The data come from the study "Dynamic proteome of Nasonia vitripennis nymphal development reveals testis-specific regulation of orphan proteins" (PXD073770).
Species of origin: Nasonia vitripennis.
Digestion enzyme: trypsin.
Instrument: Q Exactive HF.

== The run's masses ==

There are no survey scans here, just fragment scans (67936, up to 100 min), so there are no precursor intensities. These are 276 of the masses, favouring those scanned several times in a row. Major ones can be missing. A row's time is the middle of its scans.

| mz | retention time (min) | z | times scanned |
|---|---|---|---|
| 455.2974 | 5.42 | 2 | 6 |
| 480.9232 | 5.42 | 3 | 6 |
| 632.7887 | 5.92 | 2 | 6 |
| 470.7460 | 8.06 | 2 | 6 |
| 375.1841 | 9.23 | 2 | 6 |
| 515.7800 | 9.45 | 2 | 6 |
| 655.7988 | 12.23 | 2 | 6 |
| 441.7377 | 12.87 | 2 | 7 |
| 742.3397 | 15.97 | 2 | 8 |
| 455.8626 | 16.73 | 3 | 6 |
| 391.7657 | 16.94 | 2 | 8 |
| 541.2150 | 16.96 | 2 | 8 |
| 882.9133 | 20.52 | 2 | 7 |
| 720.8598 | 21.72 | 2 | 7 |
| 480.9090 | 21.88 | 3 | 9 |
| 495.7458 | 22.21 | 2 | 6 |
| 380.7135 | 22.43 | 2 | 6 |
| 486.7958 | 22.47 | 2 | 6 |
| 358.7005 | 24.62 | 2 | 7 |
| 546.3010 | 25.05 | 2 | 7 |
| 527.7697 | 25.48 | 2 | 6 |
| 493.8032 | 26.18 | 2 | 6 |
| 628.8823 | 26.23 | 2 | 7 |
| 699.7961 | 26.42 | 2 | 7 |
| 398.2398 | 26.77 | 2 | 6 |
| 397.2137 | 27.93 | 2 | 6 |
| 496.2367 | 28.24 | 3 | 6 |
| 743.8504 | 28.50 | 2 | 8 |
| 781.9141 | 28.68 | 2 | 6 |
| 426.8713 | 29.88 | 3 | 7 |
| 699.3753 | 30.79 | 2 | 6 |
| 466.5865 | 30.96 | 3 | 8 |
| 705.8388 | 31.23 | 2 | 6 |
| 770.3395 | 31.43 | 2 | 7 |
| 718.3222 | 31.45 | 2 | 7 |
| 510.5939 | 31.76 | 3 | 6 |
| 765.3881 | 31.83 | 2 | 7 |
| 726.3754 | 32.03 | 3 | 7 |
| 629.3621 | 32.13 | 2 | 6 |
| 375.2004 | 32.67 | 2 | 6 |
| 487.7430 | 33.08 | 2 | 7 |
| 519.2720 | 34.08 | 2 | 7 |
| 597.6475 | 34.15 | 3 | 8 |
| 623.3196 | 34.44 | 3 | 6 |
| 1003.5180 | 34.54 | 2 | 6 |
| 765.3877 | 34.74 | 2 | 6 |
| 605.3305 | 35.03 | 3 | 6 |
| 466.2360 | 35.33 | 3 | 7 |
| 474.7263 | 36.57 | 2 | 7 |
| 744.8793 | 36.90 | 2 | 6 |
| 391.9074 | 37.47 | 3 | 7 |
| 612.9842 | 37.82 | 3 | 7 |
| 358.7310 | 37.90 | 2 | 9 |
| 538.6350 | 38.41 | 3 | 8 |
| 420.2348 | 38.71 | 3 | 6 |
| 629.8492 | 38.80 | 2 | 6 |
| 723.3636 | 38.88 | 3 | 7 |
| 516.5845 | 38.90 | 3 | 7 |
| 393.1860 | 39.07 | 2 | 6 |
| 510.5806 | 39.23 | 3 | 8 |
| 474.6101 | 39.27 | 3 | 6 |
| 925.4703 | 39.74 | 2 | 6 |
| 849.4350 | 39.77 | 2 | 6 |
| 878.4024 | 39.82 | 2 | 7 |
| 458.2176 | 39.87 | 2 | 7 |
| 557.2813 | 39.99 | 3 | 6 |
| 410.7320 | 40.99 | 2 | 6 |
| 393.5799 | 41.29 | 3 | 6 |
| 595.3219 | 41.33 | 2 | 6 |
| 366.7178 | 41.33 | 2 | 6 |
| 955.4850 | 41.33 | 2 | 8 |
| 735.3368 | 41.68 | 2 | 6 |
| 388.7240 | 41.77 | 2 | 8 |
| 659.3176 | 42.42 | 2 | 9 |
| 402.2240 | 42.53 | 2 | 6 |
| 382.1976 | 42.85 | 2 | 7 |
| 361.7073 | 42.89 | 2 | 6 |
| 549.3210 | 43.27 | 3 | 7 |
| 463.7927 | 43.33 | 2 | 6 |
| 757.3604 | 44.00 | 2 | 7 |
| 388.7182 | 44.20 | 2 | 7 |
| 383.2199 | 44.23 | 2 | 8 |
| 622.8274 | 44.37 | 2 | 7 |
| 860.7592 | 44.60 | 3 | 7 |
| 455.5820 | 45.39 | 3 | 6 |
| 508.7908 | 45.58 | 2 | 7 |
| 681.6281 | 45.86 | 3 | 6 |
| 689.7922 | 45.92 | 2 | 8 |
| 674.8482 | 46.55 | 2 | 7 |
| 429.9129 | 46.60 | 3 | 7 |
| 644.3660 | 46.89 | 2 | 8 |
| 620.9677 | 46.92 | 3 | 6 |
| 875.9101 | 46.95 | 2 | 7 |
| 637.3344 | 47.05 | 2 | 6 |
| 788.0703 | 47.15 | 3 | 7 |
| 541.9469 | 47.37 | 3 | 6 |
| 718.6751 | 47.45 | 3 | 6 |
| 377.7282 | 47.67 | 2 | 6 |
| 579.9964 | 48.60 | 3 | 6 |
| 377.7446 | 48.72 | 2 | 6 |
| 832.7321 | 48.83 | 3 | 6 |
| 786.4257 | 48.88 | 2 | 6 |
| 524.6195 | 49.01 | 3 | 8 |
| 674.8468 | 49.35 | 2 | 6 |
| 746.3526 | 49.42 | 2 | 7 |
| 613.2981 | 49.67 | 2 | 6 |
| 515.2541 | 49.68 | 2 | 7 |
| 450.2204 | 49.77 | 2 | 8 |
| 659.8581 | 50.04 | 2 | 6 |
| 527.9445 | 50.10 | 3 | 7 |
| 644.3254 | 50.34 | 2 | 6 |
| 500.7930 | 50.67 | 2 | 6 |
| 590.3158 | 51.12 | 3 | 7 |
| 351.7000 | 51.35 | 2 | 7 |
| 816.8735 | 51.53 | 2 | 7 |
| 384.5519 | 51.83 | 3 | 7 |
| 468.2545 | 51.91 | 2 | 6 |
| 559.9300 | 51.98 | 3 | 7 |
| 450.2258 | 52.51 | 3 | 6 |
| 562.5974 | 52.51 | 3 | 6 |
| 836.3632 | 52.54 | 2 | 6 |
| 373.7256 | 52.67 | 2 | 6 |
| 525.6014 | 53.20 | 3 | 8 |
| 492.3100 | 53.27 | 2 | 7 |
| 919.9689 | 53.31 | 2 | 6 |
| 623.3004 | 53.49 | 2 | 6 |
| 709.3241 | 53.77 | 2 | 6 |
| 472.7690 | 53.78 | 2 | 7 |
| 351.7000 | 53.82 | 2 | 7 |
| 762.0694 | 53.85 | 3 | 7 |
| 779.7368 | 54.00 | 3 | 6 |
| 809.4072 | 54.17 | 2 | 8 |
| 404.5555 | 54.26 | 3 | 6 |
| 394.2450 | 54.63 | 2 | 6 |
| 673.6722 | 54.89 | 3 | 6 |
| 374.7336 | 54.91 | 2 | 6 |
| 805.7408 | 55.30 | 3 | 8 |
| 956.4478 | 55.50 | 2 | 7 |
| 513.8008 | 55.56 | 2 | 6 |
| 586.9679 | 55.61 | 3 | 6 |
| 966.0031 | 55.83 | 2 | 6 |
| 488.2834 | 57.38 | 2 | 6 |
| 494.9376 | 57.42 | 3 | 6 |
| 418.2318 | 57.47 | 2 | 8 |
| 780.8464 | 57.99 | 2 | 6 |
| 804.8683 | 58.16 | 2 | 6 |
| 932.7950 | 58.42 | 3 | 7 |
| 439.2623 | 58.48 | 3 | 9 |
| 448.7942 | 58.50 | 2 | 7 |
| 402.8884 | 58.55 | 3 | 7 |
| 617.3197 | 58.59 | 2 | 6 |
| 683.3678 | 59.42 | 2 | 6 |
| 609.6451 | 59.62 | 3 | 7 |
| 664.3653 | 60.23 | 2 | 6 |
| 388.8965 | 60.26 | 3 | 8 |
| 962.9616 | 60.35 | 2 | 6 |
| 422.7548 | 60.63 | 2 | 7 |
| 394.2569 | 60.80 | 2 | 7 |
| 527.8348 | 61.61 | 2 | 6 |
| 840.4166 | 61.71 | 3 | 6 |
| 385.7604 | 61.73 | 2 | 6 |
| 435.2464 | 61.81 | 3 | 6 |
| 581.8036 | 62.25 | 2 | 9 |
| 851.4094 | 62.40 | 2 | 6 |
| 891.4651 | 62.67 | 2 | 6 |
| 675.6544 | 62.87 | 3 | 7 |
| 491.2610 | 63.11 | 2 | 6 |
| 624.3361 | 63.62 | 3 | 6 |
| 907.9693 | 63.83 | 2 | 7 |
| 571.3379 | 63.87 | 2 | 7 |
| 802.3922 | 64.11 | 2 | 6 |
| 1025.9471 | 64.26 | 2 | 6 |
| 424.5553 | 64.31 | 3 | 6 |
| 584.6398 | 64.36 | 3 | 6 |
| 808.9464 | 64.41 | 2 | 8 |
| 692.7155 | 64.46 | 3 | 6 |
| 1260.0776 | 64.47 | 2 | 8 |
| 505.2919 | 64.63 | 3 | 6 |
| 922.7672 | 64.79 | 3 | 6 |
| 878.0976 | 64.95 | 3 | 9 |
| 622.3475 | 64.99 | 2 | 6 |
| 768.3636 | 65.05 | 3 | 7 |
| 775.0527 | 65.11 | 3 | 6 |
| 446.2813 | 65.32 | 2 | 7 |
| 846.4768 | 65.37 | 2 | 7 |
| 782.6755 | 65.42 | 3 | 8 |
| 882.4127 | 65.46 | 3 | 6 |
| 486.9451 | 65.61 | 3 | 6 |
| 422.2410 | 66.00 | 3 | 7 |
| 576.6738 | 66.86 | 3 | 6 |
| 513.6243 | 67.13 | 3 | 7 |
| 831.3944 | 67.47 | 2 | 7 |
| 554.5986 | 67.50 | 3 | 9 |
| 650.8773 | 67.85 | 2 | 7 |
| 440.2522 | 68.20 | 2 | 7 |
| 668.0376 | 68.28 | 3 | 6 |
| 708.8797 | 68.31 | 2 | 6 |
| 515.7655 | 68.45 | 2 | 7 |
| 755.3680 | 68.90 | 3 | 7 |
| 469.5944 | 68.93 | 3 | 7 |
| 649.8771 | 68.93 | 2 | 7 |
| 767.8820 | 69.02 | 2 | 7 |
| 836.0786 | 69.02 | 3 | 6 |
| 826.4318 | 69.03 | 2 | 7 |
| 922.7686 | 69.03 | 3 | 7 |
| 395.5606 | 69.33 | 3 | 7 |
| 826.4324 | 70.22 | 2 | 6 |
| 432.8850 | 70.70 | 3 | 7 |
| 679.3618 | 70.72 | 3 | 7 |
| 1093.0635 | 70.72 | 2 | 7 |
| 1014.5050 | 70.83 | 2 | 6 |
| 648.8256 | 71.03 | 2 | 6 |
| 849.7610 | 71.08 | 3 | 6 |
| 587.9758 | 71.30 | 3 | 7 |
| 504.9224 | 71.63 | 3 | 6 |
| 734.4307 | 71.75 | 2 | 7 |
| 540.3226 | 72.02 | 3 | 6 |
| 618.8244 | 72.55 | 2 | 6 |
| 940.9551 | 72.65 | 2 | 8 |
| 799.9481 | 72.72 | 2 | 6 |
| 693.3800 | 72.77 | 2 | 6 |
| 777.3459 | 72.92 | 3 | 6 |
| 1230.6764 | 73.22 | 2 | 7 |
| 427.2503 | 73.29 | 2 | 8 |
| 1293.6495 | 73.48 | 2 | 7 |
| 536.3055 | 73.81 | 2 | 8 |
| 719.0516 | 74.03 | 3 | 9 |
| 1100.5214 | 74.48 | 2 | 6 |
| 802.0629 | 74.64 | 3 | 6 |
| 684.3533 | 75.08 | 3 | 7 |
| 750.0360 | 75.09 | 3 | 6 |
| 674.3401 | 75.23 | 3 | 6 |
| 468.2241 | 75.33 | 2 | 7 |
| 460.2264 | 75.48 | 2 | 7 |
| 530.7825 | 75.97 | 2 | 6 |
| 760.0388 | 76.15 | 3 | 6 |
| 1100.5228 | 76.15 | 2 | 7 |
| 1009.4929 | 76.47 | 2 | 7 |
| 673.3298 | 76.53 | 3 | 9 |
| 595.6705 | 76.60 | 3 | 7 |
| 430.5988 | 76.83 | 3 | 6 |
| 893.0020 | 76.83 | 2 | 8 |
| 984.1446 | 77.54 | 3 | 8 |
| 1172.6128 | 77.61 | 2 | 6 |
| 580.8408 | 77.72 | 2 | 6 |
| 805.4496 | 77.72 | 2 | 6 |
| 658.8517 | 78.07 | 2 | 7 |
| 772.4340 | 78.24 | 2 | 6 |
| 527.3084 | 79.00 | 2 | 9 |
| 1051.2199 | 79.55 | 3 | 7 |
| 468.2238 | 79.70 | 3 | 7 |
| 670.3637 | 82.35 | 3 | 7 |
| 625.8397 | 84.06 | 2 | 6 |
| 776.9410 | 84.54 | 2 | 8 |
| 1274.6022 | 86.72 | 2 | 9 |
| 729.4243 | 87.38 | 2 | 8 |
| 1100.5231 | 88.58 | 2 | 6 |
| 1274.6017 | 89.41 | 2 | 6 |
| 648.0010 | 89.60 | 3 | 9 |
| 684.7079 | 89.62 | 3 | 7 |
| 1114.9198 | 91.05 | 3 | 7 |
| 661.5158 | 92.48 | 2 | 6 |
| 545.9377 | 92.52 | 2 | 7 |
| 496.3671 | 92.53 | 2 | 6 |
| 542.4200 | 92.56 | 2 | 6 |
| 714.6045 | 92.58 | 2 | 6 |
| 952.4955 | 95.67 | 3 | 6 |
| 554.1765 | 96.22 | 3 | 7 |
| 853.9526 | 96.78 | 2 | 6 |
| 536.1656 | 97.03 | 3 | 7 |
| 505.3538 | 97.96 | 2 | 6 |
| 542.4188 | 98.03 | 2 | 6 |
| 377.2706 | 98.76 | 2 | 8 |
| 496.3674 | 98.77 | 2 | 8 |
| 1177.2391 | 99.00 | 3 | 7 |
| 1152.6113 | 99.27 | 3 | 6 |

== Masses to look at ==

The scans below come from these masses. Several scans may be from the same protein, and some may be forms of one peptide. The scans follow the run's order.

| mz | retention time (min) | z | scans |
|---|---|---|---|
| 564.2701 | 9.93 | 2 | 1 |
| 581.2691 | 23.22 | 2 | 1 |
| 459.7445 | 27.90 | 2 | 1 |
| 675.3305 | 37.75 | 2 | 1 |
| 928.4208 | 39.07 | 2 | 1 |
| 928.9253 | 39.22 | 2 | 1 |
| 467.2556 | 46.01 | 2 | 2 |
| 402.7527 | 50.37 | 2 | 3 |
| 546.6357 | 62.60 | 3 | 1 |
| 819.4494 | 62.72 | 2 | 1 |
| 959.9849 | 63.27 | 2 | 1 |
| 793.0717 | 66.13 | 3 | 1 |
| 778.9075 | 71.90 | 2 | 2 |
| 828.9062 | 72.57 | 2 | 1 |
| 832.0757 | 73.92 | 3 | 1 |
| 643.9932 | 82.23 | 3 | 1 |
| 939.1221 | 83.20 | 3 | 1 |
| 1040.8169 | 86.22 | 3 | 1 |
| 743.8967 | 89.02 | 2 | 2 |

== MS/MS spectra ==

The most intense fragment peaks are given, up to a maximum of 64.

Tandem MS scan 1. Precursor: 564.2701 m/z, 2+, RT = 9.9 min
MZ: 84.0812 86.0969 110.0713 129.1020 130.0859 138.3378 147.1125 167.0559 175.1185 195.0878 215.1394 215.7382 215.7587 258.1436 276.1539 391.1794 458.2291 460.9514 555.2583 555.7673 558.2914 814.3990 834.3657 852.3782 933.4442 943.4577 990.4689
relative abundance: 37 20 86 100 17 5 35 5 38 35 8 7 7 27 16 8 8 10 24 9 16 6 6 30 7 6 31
Ranking:
1. HGTAEQIDEK | 0.99
From: 1-phosphatidylinositol 4,5-bisphosphate phosphodiesterase (A0A7M7HA58)
Peak identities: 84.0812 immonium K-NH3 | 86.0969 immonium L/I | 110.0713 immonium H | 129.1020 y1-H2O | 130.0859 y1-NH3 | 147.1125 y1 | 195.0878 b2 | 258.1436 y2-H2O | 276.1539 y2 | 391.1794 y3 | 458.2291 y8-H2O^2 | 555.2583 prec-H2O^2 | 814.3990 y7-H2O | 834.3657 b8-H2O | 852.3782 b8 | 933.4442 y8 | 990.4689 y9

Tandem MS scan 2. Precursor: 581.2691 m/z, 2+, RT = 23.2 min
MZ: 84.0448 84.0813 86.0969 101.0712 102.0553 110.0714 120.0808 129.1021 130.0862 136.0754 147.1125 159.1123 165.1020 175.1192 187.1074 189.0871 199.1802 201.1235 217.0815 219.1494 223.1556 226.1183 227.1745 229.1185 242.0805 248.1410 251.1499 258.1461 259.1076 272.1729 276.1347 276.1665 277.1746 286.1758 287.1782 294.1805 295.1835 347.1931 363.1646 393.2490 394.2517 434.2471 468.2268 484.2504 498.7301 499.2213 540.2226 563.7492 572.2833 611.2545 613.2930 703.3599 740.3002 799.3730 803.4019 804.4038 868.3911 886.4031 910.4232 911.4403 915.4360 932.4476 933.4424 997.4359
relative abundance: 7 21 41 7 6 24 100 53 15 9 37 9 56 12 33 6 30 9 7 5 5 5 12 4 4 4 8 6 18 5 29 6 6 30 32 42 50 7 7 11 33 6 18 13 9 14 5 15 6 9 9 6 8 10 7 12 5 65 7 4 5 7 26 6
Ranking:
1. FQSWEHAEK | 0.99
From: 1-phosphatidylinositol 4,5-bisphosphate phosphodiesterase (A0A7M7HA58)
Peak identities: 84.0448 immonium E-H2O | 84.0813 immonium K-NH3 | 101.0712 immonium Q | 102.0553 immonium E | 110.0714 immonium H | 120.0808 immonium F | 129.1021 y1-H2O | 130.0862 y1-NH3 | 147.1125 y1 | 248.1410 a2 | 258.1461 y2-H2O | 259.1076 b2-NH3 | 276.1347 b2 | 347.1931 y3 | 363.1646 b3 | 484.2504 y4 | 498.7301 y8-H2O^2 | 540.2226 internal-SWEH | 613.2930 y5 | 799.3730 y6 | 868.3911 y7-H2O | 886.4031 y7

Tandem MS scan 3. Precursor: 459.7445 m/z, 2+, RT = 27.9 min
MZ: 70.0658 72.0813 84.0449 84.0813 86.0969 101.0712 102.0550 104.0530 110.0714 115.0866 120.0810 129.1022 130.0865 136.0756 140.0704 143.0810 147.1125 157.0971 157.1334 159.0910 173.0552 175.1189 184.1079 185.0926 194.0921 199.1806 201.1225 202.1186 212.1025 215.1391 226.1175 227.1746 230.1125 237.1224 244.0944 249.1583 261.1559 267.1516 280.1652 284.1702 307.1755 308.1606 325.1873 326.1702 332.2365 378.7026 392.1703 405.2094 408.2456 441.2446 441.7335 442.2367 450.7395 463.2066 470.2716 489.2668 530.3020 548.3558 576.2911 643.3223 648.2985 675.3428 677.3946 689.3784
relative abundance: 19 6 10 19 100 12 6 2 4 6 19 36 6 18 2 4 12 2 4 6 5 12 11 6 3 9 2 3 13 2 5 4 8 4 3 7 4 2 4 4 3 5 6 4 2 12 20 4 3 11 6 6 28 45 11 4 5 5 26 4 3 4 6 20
Ranking:
1. QTLLAGC(+57.02)R | 0.99
From: 1-phosphatidylinositol 4,5-bisphosphate phosphodiesterase (A0A7M7HA58)
Peak identities: 84.0449 immonium Q-NH3 | 86.0969 immonium L/I | 101.0712 a1 | 175.1189 y1 | 199.1806 internal-LL-CO | 202.1186 a2 | 212.1025 b2-H2O | 215.1391 internal-TL | 227.1746 internal-LL | 230.1125 b2 | 325.1873 b3-H2O | 326.1702 b3-NH3 | 392.1703 y3 | 450.7395 prec-H2O^2 | 463.2066 y4 | 576.2911 y5 | 689.3784 y6

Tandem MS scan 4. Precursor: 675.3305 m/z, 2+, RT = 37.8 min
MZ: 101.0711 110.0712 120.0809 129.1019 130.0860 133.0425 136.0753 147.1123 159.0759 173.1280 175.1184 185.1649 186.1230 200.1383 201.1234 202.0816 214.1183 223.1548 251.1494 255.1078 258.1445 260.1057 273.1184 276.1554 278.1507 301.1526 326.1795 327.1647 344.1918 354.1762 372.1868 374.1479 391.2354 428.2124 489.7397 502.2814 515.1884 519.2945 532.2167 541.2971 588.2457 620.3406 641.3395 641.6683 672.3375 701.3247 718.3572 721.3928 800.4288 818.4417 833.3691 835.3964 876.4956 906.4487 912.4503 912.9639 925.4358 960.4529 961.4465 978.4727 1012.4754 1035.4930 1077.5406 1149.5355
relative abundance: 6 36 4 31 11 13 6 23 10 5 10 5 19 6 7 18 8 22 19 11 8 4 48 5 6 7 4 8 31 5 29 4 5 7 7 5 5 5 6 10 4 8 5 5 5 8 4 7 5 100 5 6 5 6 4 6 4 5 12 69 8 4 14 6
Ranking:
1. ASNVC(+57.02)PTTQLMK | 0.99
From: 1-phosphatidylinositol 4,5-bisphosphate phosphodiesterase (A0A7M7HA58)
Peak identities: 101.0711 immonium Q | 129.1019 y1-H2O | 130.0860 y1-NH3 | 133.0425 immonium C(cam) | 147.1123 y1 | 159.0759 b2 | 186.1230 internal-NV-CO | 202.0816 internal-SN | 214.1183 internal-NV | 255.1078 b3-H2O | 260.1057 internal-VC(+57.02) | 273.1184 b3 | 278.1507 y2 | 344.1918 a4 | 354.1762 b4-H2O | 372.1868 b4 | 374.1479 internal-NVC(+57.02) | 391.2354 y3 | 428.2124 internal-PTTQ | 489.7397 y8^2 | 515.1884 b5-NH3 | 519.2945 y4 | 532.2167 b5 | 541.2971 internal-PTTQL | 620.3406 y5 | 672.3375 internal-PTTQLM | 721.3928 y6 | 800.4288 y7-H2O | 818.4417 y7 | 960.4529 y8-H2O | 961.4465 y8-NH3 | 978.4727 y8 | 1077.5406 y9
Likely also present: HLAATSPVVHSYAAC(+57.02)AIEK (3+, m/z 675.68): 251.1494 b2 | 276.1554 y2 | 876.4956 b9 | 925.4358 y8 | 1012.4754 y9 | 1149.5355 y10

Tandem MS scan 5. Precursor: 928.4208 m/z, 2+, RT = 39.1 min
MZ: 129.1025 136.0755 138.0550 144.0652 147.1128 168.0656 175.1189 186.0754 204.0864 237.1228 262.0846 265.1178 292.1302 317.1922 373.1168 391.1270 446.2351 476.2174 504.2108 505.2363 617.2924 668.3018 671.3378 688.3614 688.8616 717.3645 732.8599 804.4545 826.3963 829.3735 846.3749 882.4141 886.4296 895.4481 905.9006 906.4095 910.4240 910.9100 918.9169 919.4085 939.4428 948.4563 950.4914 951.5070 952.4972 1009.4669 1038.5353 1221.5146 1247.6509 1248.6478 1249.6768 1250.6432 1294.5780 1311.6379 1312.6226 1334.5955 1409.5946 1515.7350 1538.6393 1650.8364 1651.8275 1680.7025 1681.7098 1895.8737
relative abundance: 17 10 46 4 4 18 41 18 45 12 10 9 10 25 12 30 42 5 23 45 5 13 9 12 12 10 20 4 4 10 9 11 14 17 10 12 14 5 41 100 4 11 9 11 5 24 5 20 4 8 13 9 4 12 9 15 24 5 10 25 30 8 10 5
Ranking:
1. C(+57.02)TEIINDYERDEAAR at M+1 | 0.99
From: 1-phosphatidylinositol 4,5-bisphosphate phosphodiesterase (A0A7M7HA58)
Peak identities: 136.0755 immonium Y | 175.1189 y1 | 262.0846 b2 | 317.1922 y3 | 373.1168 b3-H2O | 391.1270 b3 | 446.2351 y4 | 476.2174 a4 | 504.2108 b4 | 505.2363 y8^2 | 617.2924 b5 | 717.3645 y6 | 732.8599 y12^2 | 829.3735 y7-NH3 | 918.9169 prec-H2O^2 | 919.4085 prec-NH3^2 | 1009.4669 y8 | 1221.5146 y10-NH3 | 1294.5780 b10 | 1334.5955 y11-NH3 | 1409.5946 b11 | 1538.6393 b12 | 1680.7025 b14 | 1681.7098 b14 M+1

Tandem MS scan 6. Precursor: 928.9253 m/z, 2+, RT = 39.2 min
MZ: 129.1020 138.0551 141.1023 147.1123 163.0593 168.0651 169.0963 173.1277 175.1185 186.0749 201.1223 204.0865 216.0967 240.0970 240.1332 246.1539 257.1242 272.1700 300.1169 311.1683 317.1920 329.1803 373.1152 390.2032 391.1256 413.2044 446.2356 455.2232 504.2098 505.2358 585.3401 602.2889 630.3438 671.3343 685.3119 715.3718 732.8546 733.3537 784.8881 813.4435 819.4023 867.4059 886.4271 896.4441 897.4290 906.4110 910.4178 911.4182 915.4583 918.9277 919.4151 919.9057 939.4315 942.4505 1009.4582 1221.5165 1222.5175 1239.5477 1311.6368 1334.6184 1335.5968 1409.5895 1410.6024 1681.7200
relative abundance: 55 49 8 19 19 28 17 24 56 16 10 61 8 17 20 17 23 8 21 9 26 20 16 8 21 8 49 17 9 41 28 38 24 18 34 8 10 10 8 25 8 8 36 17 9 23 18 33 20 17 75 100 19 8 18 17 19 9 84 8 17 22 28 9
Ranking:
1. C(+57.02)TEIINDYERDEAAR at M+2 | 0.99
From: 1-phosphatidylinositol 4,5-bisphosphate phosphodiesterase (A0A7M7HA58)
Peak identities: 175.1185 y1 | 246.1539 y2 | 317.1920 y3 | 373.1152 b3-H2O | 391.1256 b3 | 446.2356 y4 | 504.2098 b4 | 505.2358 y8^2 | 732.8546 y12^2 | 733.3537 y12^2 M+1 | 1009.4582 y8 | 1221.5165 y10-NH3 | 1222.5175 y10-NH3 M+1 | 1409.5895 b11 | 1410.6024 b11 M+1

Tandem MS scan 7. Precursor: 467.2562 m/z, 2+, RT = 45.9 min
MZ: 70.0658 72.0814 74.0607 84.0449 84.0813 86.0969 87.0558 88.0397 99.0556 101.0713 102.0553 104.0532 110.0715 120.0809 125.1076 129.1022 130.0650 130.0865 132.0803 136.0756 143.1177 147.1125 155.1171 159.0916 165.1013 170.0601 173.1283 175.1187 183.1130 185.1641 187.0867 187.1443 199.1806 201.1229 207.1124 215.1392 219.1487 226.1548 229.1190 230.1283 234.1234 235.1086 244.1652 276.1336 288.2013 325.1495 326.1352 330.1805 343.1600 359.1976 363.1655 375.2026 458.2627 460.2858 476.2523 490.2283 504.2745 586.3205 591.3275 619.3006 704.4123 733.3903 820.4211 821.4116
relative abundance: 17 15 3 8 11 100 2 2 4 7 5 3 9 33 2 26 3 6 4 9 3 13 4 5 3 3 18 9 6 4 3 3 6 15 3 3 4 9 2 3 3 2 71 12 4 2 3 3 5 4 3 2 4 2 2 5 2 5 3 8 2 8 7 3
Ranking:
1. LSFQVDPK | 0.99
From: 1-phosphatidylinositol 4,5-bisphosphate phosphodiesterase (A0A7M7HA58)
Peak identities: 70.0658 immonium P | 72.0814 immonium V | 84.0449 immonium Q-NH3 | 84.0813 immonium K-NH3 | 86.0969 immonium L/I | 88.0397 immonium D | 101.0713 immonium Q | 120.0809 immonium F | 129.1022 y1-H2O | 130.0865 y1-NH3 | 147.1125 y1 | 173.1283 a2 | 183.1130 b2-H2O | 201.1229 b2 | 207.1124 internal-SF-CO | 226.1548 y2-H2O | 235.1086 internal-SF | 244.1652 y2 | 276.1336 internal-FQ | 330.1805 b3-H2O | 343.1600 internal-QVD | 359.1976 y3 | 363.1655 internal-SFQ | 375.2026 internal-FQV | 458.2627 y4 | 476.2523 b4 | 490.2283 internal-FQVD | 586.3205 y5 | 733.3903 y6 | 820.4211 y7

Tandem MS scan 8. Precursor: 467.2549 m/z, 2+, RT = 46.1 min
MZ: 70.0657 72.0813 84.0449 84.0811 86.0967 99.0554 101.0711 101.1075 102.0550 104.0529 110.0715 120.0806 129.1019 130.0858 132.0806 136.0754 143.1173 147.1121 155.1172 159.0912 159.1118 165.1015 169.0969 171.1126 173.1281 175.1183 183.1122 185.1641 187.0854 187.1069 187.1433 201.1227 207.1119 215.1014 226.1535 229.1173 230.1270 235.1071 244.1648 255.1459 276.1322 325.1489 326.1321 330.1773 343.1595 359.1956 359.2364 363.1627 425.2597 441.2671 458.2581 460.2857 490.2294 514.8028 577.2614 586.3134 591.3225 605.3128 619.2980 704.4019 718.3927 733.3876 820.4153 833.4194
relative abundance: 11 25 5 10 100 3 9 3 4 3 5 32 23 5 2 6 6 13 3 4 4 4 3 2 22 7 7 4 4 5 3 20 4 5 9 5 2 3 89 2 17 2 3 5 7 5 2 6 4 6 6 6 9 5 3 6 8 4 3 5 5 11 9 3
Same precursor as scan 7 and at about the same time. The peaks in common include that scan's b2, y1, y2, y3, y4, y5, y6 and y7.
Ranking:
1. LSFQVDPK | 0.99
From: 1-phosphatidylinositol 4,5-bisphosphate phosphodiesterase (A0A7M7HA58)
Peak identities: 70.0657 immonium P | 72.0813 immonium V | 84.0449 immonium Q-NH3 | 84.0811 immonium K-NH3 | 86.0967 immonium L/I | 101.0711 immonium Q | 101.1075 immonium K | 120.0806 immonium F | 129.1019 y1-H2O | 130.0858 y1-NH3 | 147.1121 y1 | 173.1281 a2 | 183.1122 b2-H2O | 187.1069 internal-VD-CO | 201.1227 b2 | 207.1119 internal-SF-CO | 215.1014 internal-VD | 226.1535 y2-H2O | 235.1071 internal-SF | 244.1648 y2 | 276.1322 internal-FQ | 330.1773 b3-H2O | 343.1595 internal-QVD | 359.1956 y3 | 363.1627 internal-SFQ | 458.2581 y4 | 490.2294 internal-FQVD | 586.3134 y5 | 733.3876 y6 | 820.4153 y7

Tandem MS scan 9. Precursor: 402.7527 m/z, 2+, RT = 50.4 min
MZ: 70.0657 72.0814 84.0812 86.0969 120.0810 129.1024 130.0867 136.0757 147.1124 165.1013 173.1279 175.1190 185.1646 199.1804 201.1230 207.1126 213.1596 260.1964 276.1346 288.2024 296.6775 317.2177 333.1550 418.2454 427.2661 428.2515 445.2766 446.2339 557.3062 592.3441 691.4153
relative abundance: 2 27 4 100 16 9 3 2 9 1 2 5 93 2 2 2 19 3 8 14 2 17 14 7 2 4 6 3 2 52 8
Ranking:
1. LVFQGLK | 0.99
From: 1-phosphatidylinositol 4,5-bisphosphate phosphodiesterase (A0A7M7HA58)
Peak identities: 72.0814 immonium V | 84.0812 immonium K-NH3 | 86.0969 immonium L/I | 120.0810 immonium F | 129.1024 y1-H2O | 130.0867 y1-NH3 | 147.1124 y1 | 185.1646 a2 | 213.1596 b2 | 260.1964 y2 | 276.1346 internal-FQ | 296.6775 y5^2 | 317.2177 y3 | 333.1550 internal-FQG | 427.2661 y4-H2O | 428.2515 y4-NH3 | 445.2766 y4 | 592.3441 y5 | 691.4153 y6

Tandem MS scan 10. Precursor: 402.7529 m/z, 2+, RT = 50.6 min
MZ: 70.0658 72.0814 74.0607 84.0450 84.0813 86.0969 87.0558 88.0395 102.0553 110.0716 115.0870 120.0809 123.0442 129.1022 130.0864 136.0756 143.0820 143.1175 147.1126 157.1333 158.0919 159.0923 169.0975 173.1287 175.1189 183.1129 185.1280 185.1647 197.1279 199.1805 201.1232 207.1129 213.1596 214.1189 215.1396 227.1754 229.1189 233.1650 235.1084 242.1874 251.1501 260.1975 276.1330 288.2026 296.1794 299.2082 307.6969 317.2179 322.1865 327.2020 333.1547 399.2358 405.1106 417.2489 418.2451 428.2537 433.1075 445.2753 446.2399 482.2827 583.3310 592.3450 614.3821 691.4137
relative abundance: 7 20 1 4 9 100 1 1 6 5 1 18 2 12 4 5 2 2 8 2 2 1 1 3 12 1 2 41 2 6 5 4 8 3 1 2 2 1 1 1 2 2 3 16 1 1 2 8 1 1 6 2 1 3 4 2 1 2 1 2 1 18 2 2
The same precursor as scan 9 and at about the same time. The peaks in common include scan 9's b2, y1, y2, y3, y4, y5 and y6.
Ranking:
1. LVFQGLK | 0.99
From: 1-phosphatidylinositol 4,5-bisphosphate phosphodiesterase (A0A7M7HA58)
Peak identities: 72.0814 immonium V | 84.0450 immonium Q-NH3 | 84.0813 immonium K-NH3 | 86.0969 immonium L/I | 120.0809 immonium F | 129.1022 y1-H2O | 130.0864 y1-NH3 | 147.1126 y1 | 185.1647 a2 | 213.1596 b2 | 242.1874 y2-H2O | 260.1975 y2 | 276.1330 internal-FQ | 299.2082 y3-H2O | 317.2179 y3 | 333.1547 internal-FQG | 428.2537 y4-NH3 | 445.2753 y4 | 446.2399 internal-FQGL | 592.3450 y5 | 691.4137 y6

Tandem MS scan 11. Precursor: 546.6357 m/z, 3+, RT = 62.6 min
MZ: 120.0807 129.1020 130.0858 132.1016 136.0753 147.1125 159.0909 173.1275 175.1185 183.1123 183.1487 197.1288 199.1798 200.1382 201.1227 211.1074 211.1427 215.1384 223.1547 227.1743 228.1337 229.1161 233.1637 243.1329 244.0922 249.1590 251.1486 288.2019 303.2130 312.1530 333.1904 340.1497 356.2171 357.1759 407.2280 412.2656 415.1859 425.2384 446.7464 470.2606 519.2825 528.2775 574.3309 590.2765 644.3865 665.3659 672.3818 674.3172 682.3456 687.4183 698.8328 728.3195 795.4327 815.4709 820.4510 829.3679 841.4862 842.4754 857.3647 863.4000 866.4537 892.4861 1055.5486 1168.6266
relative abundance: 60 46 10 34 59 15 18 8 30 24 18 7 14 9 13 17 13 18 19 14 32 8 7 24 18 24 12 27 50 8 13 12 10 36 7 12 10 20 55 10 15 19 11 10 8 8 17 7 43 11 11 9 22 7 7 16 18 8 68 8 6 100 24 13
Ranking:
1. LNEILYPLYTDKR | 0.99
From: 1-phosphatidylinositol 4,5-bisphosphate phosphodiesterase (A0A7M7HA58)
Peak identities: 136.0753 immonium Y | 175.1185 y1 | 183.1487 internal-PL-CO | 199.1798 internal-IL-CO | 200.1382 a2 | 211.1074 b2-NH3 | 211.1427 internal-PL | 215.1384 internal-EI-CO | 227.1743 internal-IL | 228.1337 b2 | 243.1329 internal-EI | 244.0922 internal-NE | 303.2130 y2 | 340.1497 b3-NH3 | 356.2171 internal-EIL | 357.1759 b3 | 446.7464 y7^2 | 470.2606 b4 | 519.2825 y4 | 528.2775 y8^2 | 590.2765 internal-PLYTD | 682.3456 y5 | 795.4327 y6 | 892.4861 y7 | 1055.5486 y8 | 1168.6266 y9

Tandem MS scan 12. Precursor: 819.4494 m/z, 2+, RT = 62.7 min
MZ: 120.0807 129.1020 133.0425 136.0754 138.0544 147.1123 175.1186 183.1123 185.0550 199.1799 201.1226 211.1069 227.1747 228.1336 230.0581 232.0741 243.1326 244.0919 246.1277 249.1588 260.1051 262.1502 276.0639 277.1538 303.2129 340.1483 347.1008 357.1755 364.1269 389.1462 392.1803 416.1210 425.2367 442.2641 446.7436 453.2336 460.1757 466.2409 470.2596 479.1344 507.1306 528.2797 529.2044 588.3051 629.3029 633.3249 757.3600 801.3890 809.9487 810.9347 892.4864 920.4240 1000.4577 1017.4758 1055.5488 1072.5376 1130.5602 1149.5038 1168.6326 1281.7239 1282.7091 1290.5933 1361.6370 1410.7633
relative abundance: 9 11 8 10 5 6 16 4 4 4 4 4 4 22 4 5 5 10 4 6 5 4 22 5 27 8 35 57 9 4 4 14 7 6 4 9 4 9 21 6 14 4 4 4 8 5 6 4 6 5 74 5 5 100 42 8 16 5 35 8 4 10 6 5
The same neutral mass as scan 11, in a different charge state and at about the same time. The peaks in common include scan 11's b4, y1, y2, y7, y7^2, y8, y8^2 and y9.
Ranking:
1. LNEILYPLYTDKR | 0.99
From: 1-phosphatidylinositol 4,5-bisphosphate phosphodiesterase (A0A7M7HA58)
Peak identities: 136.0754 immonium Y | 175.1186 y1 | 199.1799 internal-IL-CO | 211.1069 b2-NH3 | 227.1747 internal-IL | 228.1336 b2 | 243.1326 internal-EI | 244.0919 internal-NE | 249.1588 internal-LY-CO | 277.1538 internal-LY | 303.2129 y2 | 340.1483 b3-NH3 | 357.1755 b3 | 442.2641 a4 | 446.7436 y7^2 | 453.2336 b4-NH3 | 470.2596 b4 | 528.2797 y8^2 | 810.9347 prec-NH3^2 | 892.4864 y7 | 1055.5488 y8 | 1168.6326 y9 | 1281.7239 y10 | 1410.7633 y11
Likely also present: C(+57.02)DAC(+57.02)LPYQYGFSR (2+, m/z 818.85): 262.1502 y2 | 276.0639 b2 | 347.1008 b3 | 466.2409 y4 | 507.1306 b4 | 629.3029 y5 | 757.3600 y6 | 920.4240 y7 | 1017.4758 y8 | 1130.5602 y9 | 1290.5933 y10

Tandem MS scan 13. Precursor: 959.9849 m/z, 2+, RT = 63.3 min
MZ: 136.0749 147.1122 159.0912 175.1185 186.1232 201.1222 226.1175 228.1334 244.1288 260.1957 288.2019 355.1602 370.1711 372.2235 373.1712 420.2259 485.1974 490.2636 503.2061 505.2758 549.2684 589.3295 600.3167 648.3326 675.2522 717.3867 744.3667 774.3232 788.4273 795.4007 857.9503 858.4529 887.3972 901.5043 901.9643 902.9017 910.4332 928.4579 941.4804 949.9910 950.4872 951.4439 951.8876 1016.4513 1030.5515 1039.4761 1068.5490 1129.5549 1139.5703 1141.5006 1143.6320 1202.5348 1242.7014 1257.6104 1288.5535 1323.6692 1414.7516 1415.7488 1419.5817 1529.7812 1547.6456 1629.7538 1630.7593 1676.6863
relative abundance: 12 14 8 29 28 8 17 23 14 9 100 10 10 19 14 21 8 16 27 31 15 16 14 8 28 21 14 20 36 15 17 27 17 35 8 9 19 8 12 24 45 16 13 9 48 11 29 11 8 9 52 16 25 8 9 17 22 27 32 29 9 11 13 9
Ranking:
1. SDGKDGDVIELAQVSDIR at M+2 | 0.99
From: 1-phosphatidylinositol 4,5-bisphosphate phosphodiesterase (A0A7M7HA58)
Peak identities: 175.1185 y1 | 186.1232 internal-GK | 228.1334 internal-QV | 244.1288 internal-KD | 288.2019 y2 | 370.1711 b4-H2O | 485.1974 b5-H2O | 490.2636 y4 | 503.2061 b5 | 589.3295 y5 | 675.2522 b7 | 717.3867 y6 | 774.3232 b8 | 788.4273 y7 | 857.9503 y16^2 | 858.4529 y16^2 M+1 | 901.5043 y8 | 1016.4513 b10 | 1030.5515 y9 | 1143.6320 y10 | 1242.7014 y11 | 1414.7516 y13 | 1415.7488 y13 M+1 | 1529.7812 y14 | 1629.7538 b16 | 1630.7593 b16 M+1

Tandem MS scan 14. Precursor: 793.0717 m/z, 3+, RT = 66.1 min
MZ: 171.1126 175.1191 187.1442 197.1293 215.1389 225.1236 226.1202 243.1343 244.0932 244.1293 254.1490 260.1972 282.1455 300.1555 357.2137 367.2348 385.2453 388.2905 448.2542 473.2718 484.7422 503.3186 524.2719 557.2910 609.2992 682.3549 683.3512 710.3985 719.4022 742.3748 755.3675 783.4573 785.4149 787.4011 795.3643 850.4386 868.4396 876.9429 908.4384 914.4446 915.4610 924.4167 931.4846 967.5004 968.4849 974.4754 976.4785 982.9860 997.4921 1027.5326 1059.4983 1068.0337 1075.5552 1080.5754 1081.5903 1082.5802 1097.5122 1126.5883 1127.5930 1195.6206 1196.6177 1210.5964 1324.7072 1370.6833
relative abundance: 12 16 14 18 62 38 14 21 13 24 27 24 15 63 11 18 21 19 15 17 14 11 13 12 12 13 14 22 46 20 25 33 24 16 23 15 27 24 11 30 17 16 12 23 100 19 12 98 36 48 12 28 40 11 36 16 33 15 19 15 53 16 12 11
Ranking:
1. ELGLPDGKNDKIEPEAFTFEK | 0.90
From: 1-phosphatidylinositol 4,5-bisphosphate phosphodiesterase (A0A7M7HA58)
Peak identities: 215.1389 a2 | 225.1236 b2-H2O | 243.1343 b2 | 282.1455 b3-H2O | 300.1555 b3 | 357.2137 internal-DKI | 484.7422 y8^2 | 524.2719 y4 | 742.3748 y6 | 787.4011 prec-NH3^3 | 868.4396 y15-NH3^2 | 876.9429 y15^2 | 968.4849 y8 | 974.4754 y17-NH3^2 | 982.9860 y17^2 | 1068.0337 y19^2 | 1097.5122 y9 | 1210.5964 y10

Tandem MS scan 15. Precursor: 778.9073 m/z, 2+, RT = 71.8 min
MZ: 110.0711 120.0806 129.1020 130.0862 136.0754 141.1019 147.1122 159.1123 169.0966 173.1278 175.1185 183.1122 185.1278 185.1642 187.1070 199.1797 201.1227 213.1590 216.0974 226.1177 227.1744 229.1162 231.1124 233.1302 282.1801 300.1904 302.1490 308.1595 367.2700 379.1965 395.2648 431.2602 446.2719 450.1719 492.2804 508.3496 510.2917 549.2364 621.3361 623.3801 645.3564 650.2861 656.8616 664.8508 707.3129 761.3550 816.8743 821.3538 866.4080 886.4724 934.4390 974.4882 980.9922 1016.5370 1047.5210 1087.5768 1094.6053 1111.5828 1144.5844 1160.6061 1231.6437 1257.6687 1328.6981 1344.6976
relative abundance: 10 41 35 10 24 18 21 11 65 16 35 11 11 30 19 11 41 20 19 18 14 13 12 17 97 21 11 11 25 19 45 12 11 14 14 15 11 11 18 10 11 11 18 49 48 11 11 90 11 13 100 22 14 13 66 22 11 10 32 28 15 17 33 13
Ranking:
1. EVPALLLNGTVC(+57.02)DR | 0.99
From: 1-phosphatidylinositol 4,5-bisphosphate phosphodiesterase (A0A7M7HA58)
Peak identities: 141.1019 internal-PA-CO | 169.0966 internal-PA | 175.1185 y1 | 185.1278 internal-AL | 199.1797 internal-LL-CO | 201.1227 a2 | 227.1744 internal-LL | 229.1162 b2 | 282.1801 internal-PAL | 308.1595 b3-H2O | 379.1965 b4-H2O | 395.2648 internal-PALL | 450.1719 y3 | 492.2804 b5-H2O | 508.3496 internal-PALLL | 510.2917 b5 | 623.3801 b6 | 650.2861 y5 | 664.8508 y12^2 | 707.3129 y6 | 821.3538 y7 | 934.4390 y8 | 1047.5210 y9 | 1160.6061 y10 | 1231.6437 y11 | 1328.6981 y12
Likely also present: LVSIGAEEIVDGNLK (2+, m/z 778.93): 147.1122 y1 | 213.1590 b2 | 300.1904 b3 | 431.2602 y4 | 645.3564 y6 | 1144.5844 y11 | 1257.6687 y12 | 1344.6976 y13

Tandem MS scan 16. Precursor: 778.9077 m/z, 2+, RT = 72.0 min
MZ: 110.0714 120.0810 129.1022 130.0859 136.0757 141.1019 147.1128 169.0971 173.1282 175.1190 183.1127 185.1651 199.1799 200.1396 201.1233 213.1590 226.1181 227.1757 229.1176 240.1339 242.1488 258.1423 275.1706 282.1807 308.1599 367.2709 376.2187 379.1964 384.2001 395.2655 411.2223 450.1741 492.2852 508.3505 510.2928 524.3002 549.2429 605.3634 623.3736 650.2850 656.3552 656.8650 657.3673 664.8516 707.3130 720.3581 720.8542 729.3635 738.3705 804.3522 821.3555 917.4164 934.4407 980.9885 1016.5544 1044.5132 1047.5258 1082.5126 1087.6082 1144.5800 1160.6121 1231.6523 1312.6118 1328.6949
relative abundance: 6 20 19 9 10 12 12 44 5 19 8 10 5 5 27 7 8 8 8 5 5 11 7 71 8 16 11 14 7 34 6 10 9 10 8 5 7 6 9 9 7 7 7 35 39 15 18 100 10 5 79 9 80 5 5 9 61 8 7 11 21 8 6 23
Same precursor as scan 15 and at about the same time. Recurring here: scan 15's y6, y7, y8, y9, y10, y11, y12 and y12^2.
Ranking:
1. EVPALLLNGTVC(+57.02)DR | 0.99
From: 1-phosphatidylinositol 4,5-bisphosphate phosphodiesterase (A0A7M7HA58)
Peak identities: 141.1019 internal-PA-CO | 169.0971 internal-PA | 175.1190 y1 | 199.1799 internal-LL-CO | 201.1233 a2 | 227.1757 internal-LL | 229.1176 b2 | 240.1339 internal-GTV-H2O | 258.1423 internal-GTV | 282.1807 internal-PAL | 308.1599 b3-H2O | 379.1964 b4-H2O | 395.2655 internal-PALL | 450.1741 y3 | 492.2852 b5-H2O | 508.3505 internal-PALLL | 510.2928 b5 | 549.2429 y4 | 605.3634 b6-H2O | 623.3736 b6 | 650.2850 y5 | 664.8516 y12^2 | 707.3130 y6 | 821.3555 y7 | 917.4164 y8-NH3 | 934.4407 y8 | 1047.5258 y9 | 1160.6121 y10 | 1231.6523 y11 | 1328.6949 y12

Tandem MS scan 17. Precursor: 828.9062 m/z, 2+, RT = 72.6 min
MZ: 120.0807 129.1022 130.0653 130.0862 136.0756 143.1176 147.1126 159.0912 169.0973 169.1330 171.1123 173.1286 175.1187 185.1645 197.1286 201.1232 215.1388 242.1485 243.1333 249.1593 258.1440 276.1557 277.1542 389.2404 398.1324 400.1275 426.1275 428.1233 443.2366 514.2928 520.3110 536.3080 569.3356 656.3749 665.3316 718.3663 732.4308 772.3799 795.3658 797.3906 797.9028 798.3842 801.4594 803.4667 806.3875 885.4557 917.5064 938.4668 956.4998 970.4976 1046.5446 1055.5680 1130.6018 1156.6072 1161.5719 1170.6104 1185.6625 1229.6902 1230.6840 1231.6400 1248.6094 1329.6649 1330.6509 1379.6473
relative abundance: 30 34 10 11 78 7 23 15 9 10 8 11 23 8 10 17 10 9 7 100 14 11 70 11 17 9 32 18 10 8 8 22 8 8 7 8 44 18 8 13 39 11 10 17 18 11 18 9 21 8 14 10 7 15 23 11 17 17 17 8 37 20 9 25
Ranking:
1. YLMSDENAPVFLEK at M+1 | 0.99
From: 1-phosphatidylinositol 4,5-bisphosphate phosphodiesterase (A0A7M7HA58)
Peak identities: 120.0807 immonium F | 129.1022 y1-H2O | 130.0862 y1-NH3 | 136.0756 immonium Y | 147.1126 y1 | 169.0973 internal-AP | 169.1330 internal-PV-CO | 197.1286 internal-PV | 215.1388 internal-LE-CO | 243.1333 internal-LE | 249.1593 a2 | 258.1440 y2-H2O | 276.1557 y2 | 277.1542 b2 | 389.2404 y3 | 536.3080 y4 | 732.4308 y6 | 803.4667 y7 | 917.5064 y8 | 1046.5446 y9 | 1161.5719 y10 | 1248.6094 y11 | 1379.6473 y12

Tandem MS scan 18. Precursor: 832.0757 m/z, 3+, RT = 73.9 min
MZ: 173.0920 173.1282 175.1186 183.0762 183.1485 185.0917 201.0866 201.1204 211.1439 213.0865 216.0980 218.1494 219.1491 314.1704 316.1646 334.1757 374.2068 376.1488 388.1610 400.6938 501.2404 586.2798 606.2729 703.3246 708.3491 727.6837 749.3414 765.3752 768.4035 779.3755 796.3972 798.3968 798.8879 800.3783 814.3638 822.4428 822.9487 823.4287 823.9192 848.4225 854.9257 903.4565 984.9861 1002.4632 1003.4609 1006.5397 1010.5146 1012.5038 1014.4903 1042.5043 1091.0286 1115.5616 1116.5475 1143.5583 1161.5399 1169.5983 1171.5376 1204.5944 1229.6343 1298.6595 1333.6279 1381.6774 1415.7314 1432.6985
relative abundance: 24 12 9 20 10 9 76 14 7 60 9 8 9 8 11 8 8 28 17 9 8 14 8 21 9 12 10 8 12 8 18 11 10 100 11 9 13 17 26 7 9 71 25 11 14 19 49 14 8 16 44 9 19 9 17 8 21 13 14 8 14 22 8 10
Ranking:
1. EALPDYPLYVEGHPLPPPC(+57.02)AMK | 0.99
From: 1-phosphatidylinositol 4,5-bisphosphate phosphodiesterase (A0A7M7HA58)
Peak identities: 173.0920 a2 | 183.0762 b2-H2O | 183.1485 internal-LP-CO | 185.0917 internal-PD-CO | 201.0866 b2 | 211.1439 internal-LP | 213.0865 internal-PD | 314.1704 b3 | 374.2068 internal-YPL | 376.1488 internal-PDY | 400.6938 y7^2 | 606.2729 y5 | 703.3246 y6 | 708.3491 y13-NH3^2 | 727.6837 y19^3 | 800.3783 y7 | 854.9257 y15^2 | 903.4565 y16^2 | 984.9861 y17^2 | 1010.5146 y9 | 1042.5043 y18^2 | 1091.0286 y19^2 | 1204.5944 y11 | 1333.6279 y12 | 1432.6985 y13

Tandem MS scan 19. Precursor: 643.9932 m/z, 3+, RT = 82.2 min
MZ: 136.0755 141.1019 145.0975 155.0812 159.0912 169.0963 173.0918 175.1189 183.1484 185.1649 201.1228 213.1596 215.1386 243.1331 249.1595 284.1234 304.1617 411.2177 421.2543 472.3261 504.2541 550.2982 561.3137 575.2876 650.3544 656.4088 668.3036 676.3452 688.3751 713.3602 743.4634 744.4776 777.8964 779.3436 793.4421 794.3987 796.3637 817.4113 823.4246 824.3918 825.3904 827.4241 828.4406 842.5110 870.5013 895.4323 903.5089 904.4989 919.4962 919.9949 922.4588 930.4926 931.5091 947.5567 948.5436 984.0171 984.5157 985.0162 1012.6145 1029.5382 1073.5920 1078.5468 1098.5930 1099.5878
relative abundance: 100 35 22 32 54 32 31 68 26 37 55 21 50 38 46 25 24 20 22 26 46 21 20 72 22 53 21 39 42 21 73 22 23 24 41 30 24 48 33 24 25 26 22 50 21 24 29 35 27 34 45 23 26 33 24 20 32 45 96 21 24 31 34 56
Ranking:
1. AEHITLEQLVQFMNEK | 0.90
From: 1-phosphatidylinositol 4,5-bisphosphate phosphodiesterase (A0A7M7HA58)
Peak identities: 173.0918 a2 | 668.3036 y5 | 779.3436 y6-NH3 | 794.3987 b7 | 796.3637 y6 | 895.4323 y7 | 922.4588 b8

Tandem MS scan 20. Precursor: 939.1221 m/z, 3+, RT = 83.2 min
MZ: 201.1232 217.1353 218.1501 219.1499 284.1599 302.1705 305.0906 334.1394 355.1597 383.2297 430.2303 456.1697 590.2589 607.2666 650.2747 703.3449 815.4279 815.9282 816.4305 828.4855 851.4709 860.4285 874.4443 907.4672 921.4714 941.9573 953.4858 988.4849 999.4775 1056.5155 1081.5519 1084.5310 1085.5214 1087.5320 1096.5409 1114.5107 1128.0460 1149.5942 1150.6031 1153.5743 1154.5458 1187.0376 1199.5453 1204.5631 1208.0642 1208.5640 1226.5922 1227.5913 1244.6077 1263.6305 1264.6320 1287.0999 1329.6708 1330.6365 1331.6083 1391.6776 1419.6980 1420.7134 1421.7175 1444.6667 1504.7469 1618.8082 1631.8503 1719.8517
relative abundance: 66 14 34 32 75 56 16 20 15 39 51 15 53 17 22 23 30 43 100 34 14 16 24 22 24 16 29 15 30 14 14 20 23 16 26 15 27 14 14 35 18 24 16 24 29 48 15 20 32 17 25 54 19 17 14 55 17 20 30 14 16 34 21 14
Ranking:
1. SITVC(+57.02)SGIDYTNIFYQHLIC(+57.02)PDAK | 0.99
From: 1-phosphatidylinositol 4,5-bisphosphate phosphodiesterase (A0A7M7HA58)
Peak identities: 201.1232 b2 | 218.1501 y2 | 284.1599 b3-H2O | 302.1705 b3 | 305.0906 internal-C(+57.02)SG | 383.2297 b4-H2O | 430.2303 y4 | 590.2589 y5 | 703.3449 y6 | 816.4305 y7 | 860.4285 y14^2 | 941.9573 y15^2 | 953.4858 y8 | 999.4775 y16^2 | 1081.5519 y9 | 1084.5310 y18^2 | 1128.0460 y19^2 | 1199.5453 y20-NH3^2 | 1208.0642 y20^2 | 1208.5640 y20^2 M+1 | 1226.5922 y10-H2O | 1227.5913 y10-NH3 | 1244.6077 y10 | 1391.6776 y11 | 1504.7469 y12 | 1618.8082 y13 | 1719.8517 y14

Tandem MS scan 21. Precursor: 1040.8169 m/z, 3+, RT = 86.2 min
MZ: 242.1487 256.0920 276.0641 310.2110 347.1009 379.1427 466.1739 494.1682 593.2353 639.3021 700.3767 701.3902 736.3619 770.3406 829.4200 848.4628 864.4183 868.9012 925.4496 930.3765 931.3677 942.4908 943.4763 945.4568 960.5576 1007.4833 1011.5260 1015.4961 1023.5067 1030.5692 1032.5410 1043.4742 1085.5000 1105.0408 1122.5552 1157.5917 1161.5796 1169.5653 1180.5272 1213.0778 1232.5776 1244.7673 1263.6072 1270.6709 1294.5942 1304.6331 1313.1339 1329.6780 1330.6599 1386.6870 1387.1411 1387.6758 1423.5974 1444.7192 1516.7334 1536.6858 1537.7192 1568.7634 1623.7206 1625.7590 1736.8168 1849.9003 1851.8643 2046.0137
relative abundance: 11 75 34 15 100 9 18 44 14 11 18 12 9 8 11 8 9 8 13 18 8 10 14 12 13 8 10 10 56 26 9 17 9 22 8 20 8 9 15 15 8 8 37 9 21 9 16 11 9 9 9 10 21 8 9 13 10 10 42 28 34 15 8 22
Ranking:
1. DC(+57.02)AFVTSEYPVILSIENHLC(+57.02)MSNQYK at M+2 | 0.99
From: 1-phosphatidylinositol 4,5-bisphosphate phosphodiesterase (A0A7M7HA58)
Peak identities: 276.0641 b2 | 310.2110 internal-PVI | 347.1009 b3 | 379.1427 internal-C(+57.02)AF | 466.1739 a4 | 494.1682 b4 | 593.2353 b5 | 639.3021 y5 | 770.3406 y6 | 868.9012 y14^2 | 925.4496 y15^2 | 930.3765 y7 | 1023.5067 y17^2 | 1043.4742 y8 | 1105.0408 y18^2 | 1169.5653 y19^2 | 1180.5272 y9 | 1213.0778 y20^2 | 1263.6072 y21^2 | 1304.6331 y22-NH3^2 | 1313.1339 y22^2 | 1386.6870 y23^2 | 1423.5974 y11 | 1536.6858 y12 | 1623.7206 y13 | 1736.8168 y14 | 1849.9003 y15 | 2046.0137 y17

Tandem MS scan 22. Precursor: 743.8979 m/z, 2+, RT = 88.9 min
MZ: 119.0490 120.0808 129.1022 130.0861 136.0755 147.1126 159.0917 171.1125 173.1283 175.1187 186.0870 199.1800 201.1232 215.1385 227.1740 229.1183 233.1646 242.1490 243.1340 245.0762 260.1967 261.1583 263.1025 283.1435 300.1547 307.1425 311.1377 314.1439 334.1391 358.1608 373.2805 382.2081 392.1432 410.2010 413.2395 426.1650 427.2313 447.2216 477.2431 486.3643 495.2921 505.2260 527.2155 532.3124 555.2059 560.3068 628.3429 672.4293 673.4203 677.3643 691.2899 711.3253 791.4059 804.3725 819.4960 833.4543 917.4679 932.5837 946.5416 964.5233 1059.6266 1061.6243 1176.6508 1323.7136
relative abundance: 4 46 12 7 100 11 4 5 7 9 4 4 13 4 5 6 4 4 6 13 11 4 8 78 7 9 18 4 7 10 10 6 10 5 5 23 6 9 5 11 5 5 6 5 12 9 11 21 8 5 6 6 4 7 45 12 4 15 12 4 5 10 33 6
Ranking:
1. YFDEIFGELLLK | 0.99
From: 1-phosphatidylinositol 4,5-bisphosphate phosphodiesterase (A0A7M7HA58)
Peak identities: 120.0808 immonium F | 129.1022 y1-H2O | 130.0861 y1-NH3 | 136.0755 immonium Y | 147.1126 y1 | 199.1800 internal-LL-CO | 215.1385 internal-EI-CO | 227.1740 internal-LL | 233.1646 internal-IF-CO | 243.1340 internal-EI | 245.0762 internal-DE | 260.1967 y2 | 261.1583 internal-IF | 263.1025 internal-FD | 283.1435 a2 | 300.1547 internal-GEL | 311.1377 b2 | 334.1391 internal-FGE | 358.1608 internal-DEI | 373.2805 y3 | 392.1432 internal-FDE | 413.2395 internal-GELL | 426.1650 b3 | 447.2216 internal-EIFG | 486.3643 y4 | 505.2260 internal-FDEI | 527.2155 a4 | 555.2059 b4 | 672.4293 y6 | 819.4960 y7 | 932.5837 y8 | 1061.6243 y9 | 1176.6508 y10 | 1323.7136 y11

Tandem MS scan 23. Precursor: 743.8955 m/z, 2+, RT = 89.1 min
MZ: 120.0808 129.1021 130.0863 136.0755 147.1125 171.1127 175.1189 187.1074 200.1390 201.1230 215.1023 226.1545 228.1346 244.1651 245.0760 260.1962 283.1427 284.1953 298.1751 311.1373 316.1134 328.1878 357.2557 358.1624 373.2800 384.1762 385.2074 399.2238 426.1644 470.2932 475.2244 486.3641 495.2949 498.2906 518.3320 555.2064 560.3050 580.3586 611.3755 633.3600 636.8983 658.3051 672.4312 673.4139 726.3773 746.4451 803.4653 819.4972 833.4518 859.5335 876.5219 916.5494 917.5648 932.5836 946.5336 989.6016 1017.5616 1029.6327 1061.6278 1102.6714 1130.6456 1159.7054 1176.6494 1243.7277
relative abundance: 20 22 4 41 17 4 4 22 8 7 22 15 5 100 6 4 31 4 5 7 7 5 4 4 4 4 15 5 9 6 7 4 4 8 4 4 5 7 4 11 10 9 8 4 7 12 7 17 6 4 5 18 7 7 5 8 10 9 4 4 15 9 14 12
Same precursor as scan 22 and at about the same time. The peaks in common include scan 22's y2, y3, y4, y6, y7, y8, y9 and y10.
Ranking:
1. YFDEIFGELLLK | 0.99
From: 1-phosphatidylinositol 4,5-bisphosphate phosphodiesterase (A0A7M7HA58)
Peak identities: 120.0808 immonium F | 129.1021 y1-H2O | 130.0863 y1-NH3 | 136.0755 immonium Y | 147.1125 y1 | 260.1962 y2 | 283.1427 a2 | 311.1373 b2 | 358.1624 internal-DEI | 373.2800 y3 | 426.1644 b3 | 486.3641 y4 | 555.2064 b4 | 672.4312 y6 | 819.4972 y7 | 932.5836 y8 | 1061.6278 y9 | 1176.6494 y10

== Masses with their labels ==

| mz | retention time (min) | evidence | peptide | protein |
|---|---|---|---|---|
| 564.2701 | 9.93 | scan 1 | HGTAEQIDEK | 1-phosphatidylinositol 4,5-bisphosphate phosphodiesterase (A0A7M7HA58) |
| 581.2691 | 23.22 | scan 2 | FQSWEHAEK | 1-phosphatidylinositol 4,5-bisphosphate phosphodiesterase (A0A7M7HA58) |
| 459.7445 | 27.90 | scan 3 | QTLLAGC(+57.02)R | 1-phosphatidylinositol 4,5-bisphosphate phosphodiesterase (A0A7M7HA58) |
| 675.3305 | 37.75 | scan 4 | ASNVC(+57.02)PTTQLMK | 1-phosphatidylinositol 4,5-bisphosphate phosphodiesterase (A0A7M7HA58) |
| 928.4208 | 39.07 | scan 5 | C(+57.02)TEIINDYERDEAAR at M+1 | 1-phosphatidylinositol 4,5-bisphosphate phosphodiesterase (A0A7M7HA58) |
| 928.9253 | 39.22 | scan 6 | C(+57.02)TEIINDYERDEAAR at M+2 | 1-phosphatidylinositol 4,5-bisphosphate phosphodiesterase (A0A7M7HA58) |
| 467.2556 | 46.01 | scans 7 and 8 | LSFQVDPK | 1-phosphatidylinositol 4,5-bisphosphate phosphodiesterase (A0A7M7HA58) |
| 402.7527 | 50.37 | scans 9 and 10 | LVFQGLK | 1-phosphatidylinositol 4,5-bisphosphate phosphodiesterase (A0A7M7HA58) |
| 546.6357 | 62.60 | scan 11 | LNEILYPLYTDKR | 1-phosphatidylinositol 4,5-bisphosphate phosphodiesterase (A0A7M7HA58) |
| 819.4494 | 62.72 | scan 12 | LNEILYPLYTDKR | 1-phosphatidylinositol 4,5-bisphosphate phosphodiesterase (A0A7M7HA58) |
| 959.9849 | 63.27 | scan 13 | SDGKDGDVIELAQVSDIR at M+2 | 1-phosphatidylinositol 4,5-bisphosphate phosphodiesterase (A0A7M7HA58) |
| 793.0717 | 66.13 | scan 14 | ELGLPDGKNDKIEPEAFTFEK | 1-phosphatidylinositol 4,5-bisphosphate phosphodiesterase (A0A7M7HA58) |
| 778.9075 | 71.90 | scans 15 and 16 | EVPALLLNGTVC(+57.02)DR | 1-phosphatidylinositol 4,5-bisphosphate phosphodiesterase (A0A7M7HA58) |
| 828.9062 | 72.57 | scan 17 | YLMSDENAPVFLEK at M+1 | 1-phosphatidylinositol 4,5-bisphosphate phosphodiesterase (A0A7M7HA58) |
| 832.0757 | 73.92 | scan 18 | EALPDYPLYVEGHPLPPPC(+57.02)AMK | 1-phosphatidylinositol 4,5-bisphosphate phosphodiesterase (A0A7M7HA58) |
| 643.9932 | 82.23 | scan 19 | AEHITLEQLVQFMNEK | 1-phosphatidylinositol 4,5-bisphosphate phosphodiesterase (A0A7M7HA58) |
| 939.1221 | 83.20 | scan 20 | SITVC(+57.02)SGIDYTNIFYQHLIC(+57.02)PDAK | 1-phosphatidylinositol 4,5-bisphosphate phosphodiesterase (A0A7M7HA58) |
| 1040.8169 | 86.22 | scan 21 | DC(+57.02)AFVTSEYPVILSIENHLC(+57.02)MSNQYK at M+2 | 1-phosphatidylinositol 4,5-bisphosphate phosphodiesterase (A0A7M7HA58) |
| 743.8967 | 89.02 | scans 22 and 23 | YFDEIFGELLLK | 1-phosphatidylinositol 4,5-bisphosphate phosphodiesterase (A0A7M7HA58) |

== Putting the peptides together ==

- Scans 1, 2, 3, 4, 5, 6, 7, 8, 9, 10, 11, 12, 13, 14, 15, 16, 17, 18, 19, 20, 21, 22 and 23: 17 peptides of 1-phosphatidylinositol 4,5-bisphosphate phosphodiesterase (A0A7M7HA58). These scans cover residues 12-25, 54-71, 88-121, 139-150, 155-162, 182-209, 235-250, 256-283, 296-309, 349-356, 395-420, 424-457 and 553-561 of its 1084 residues.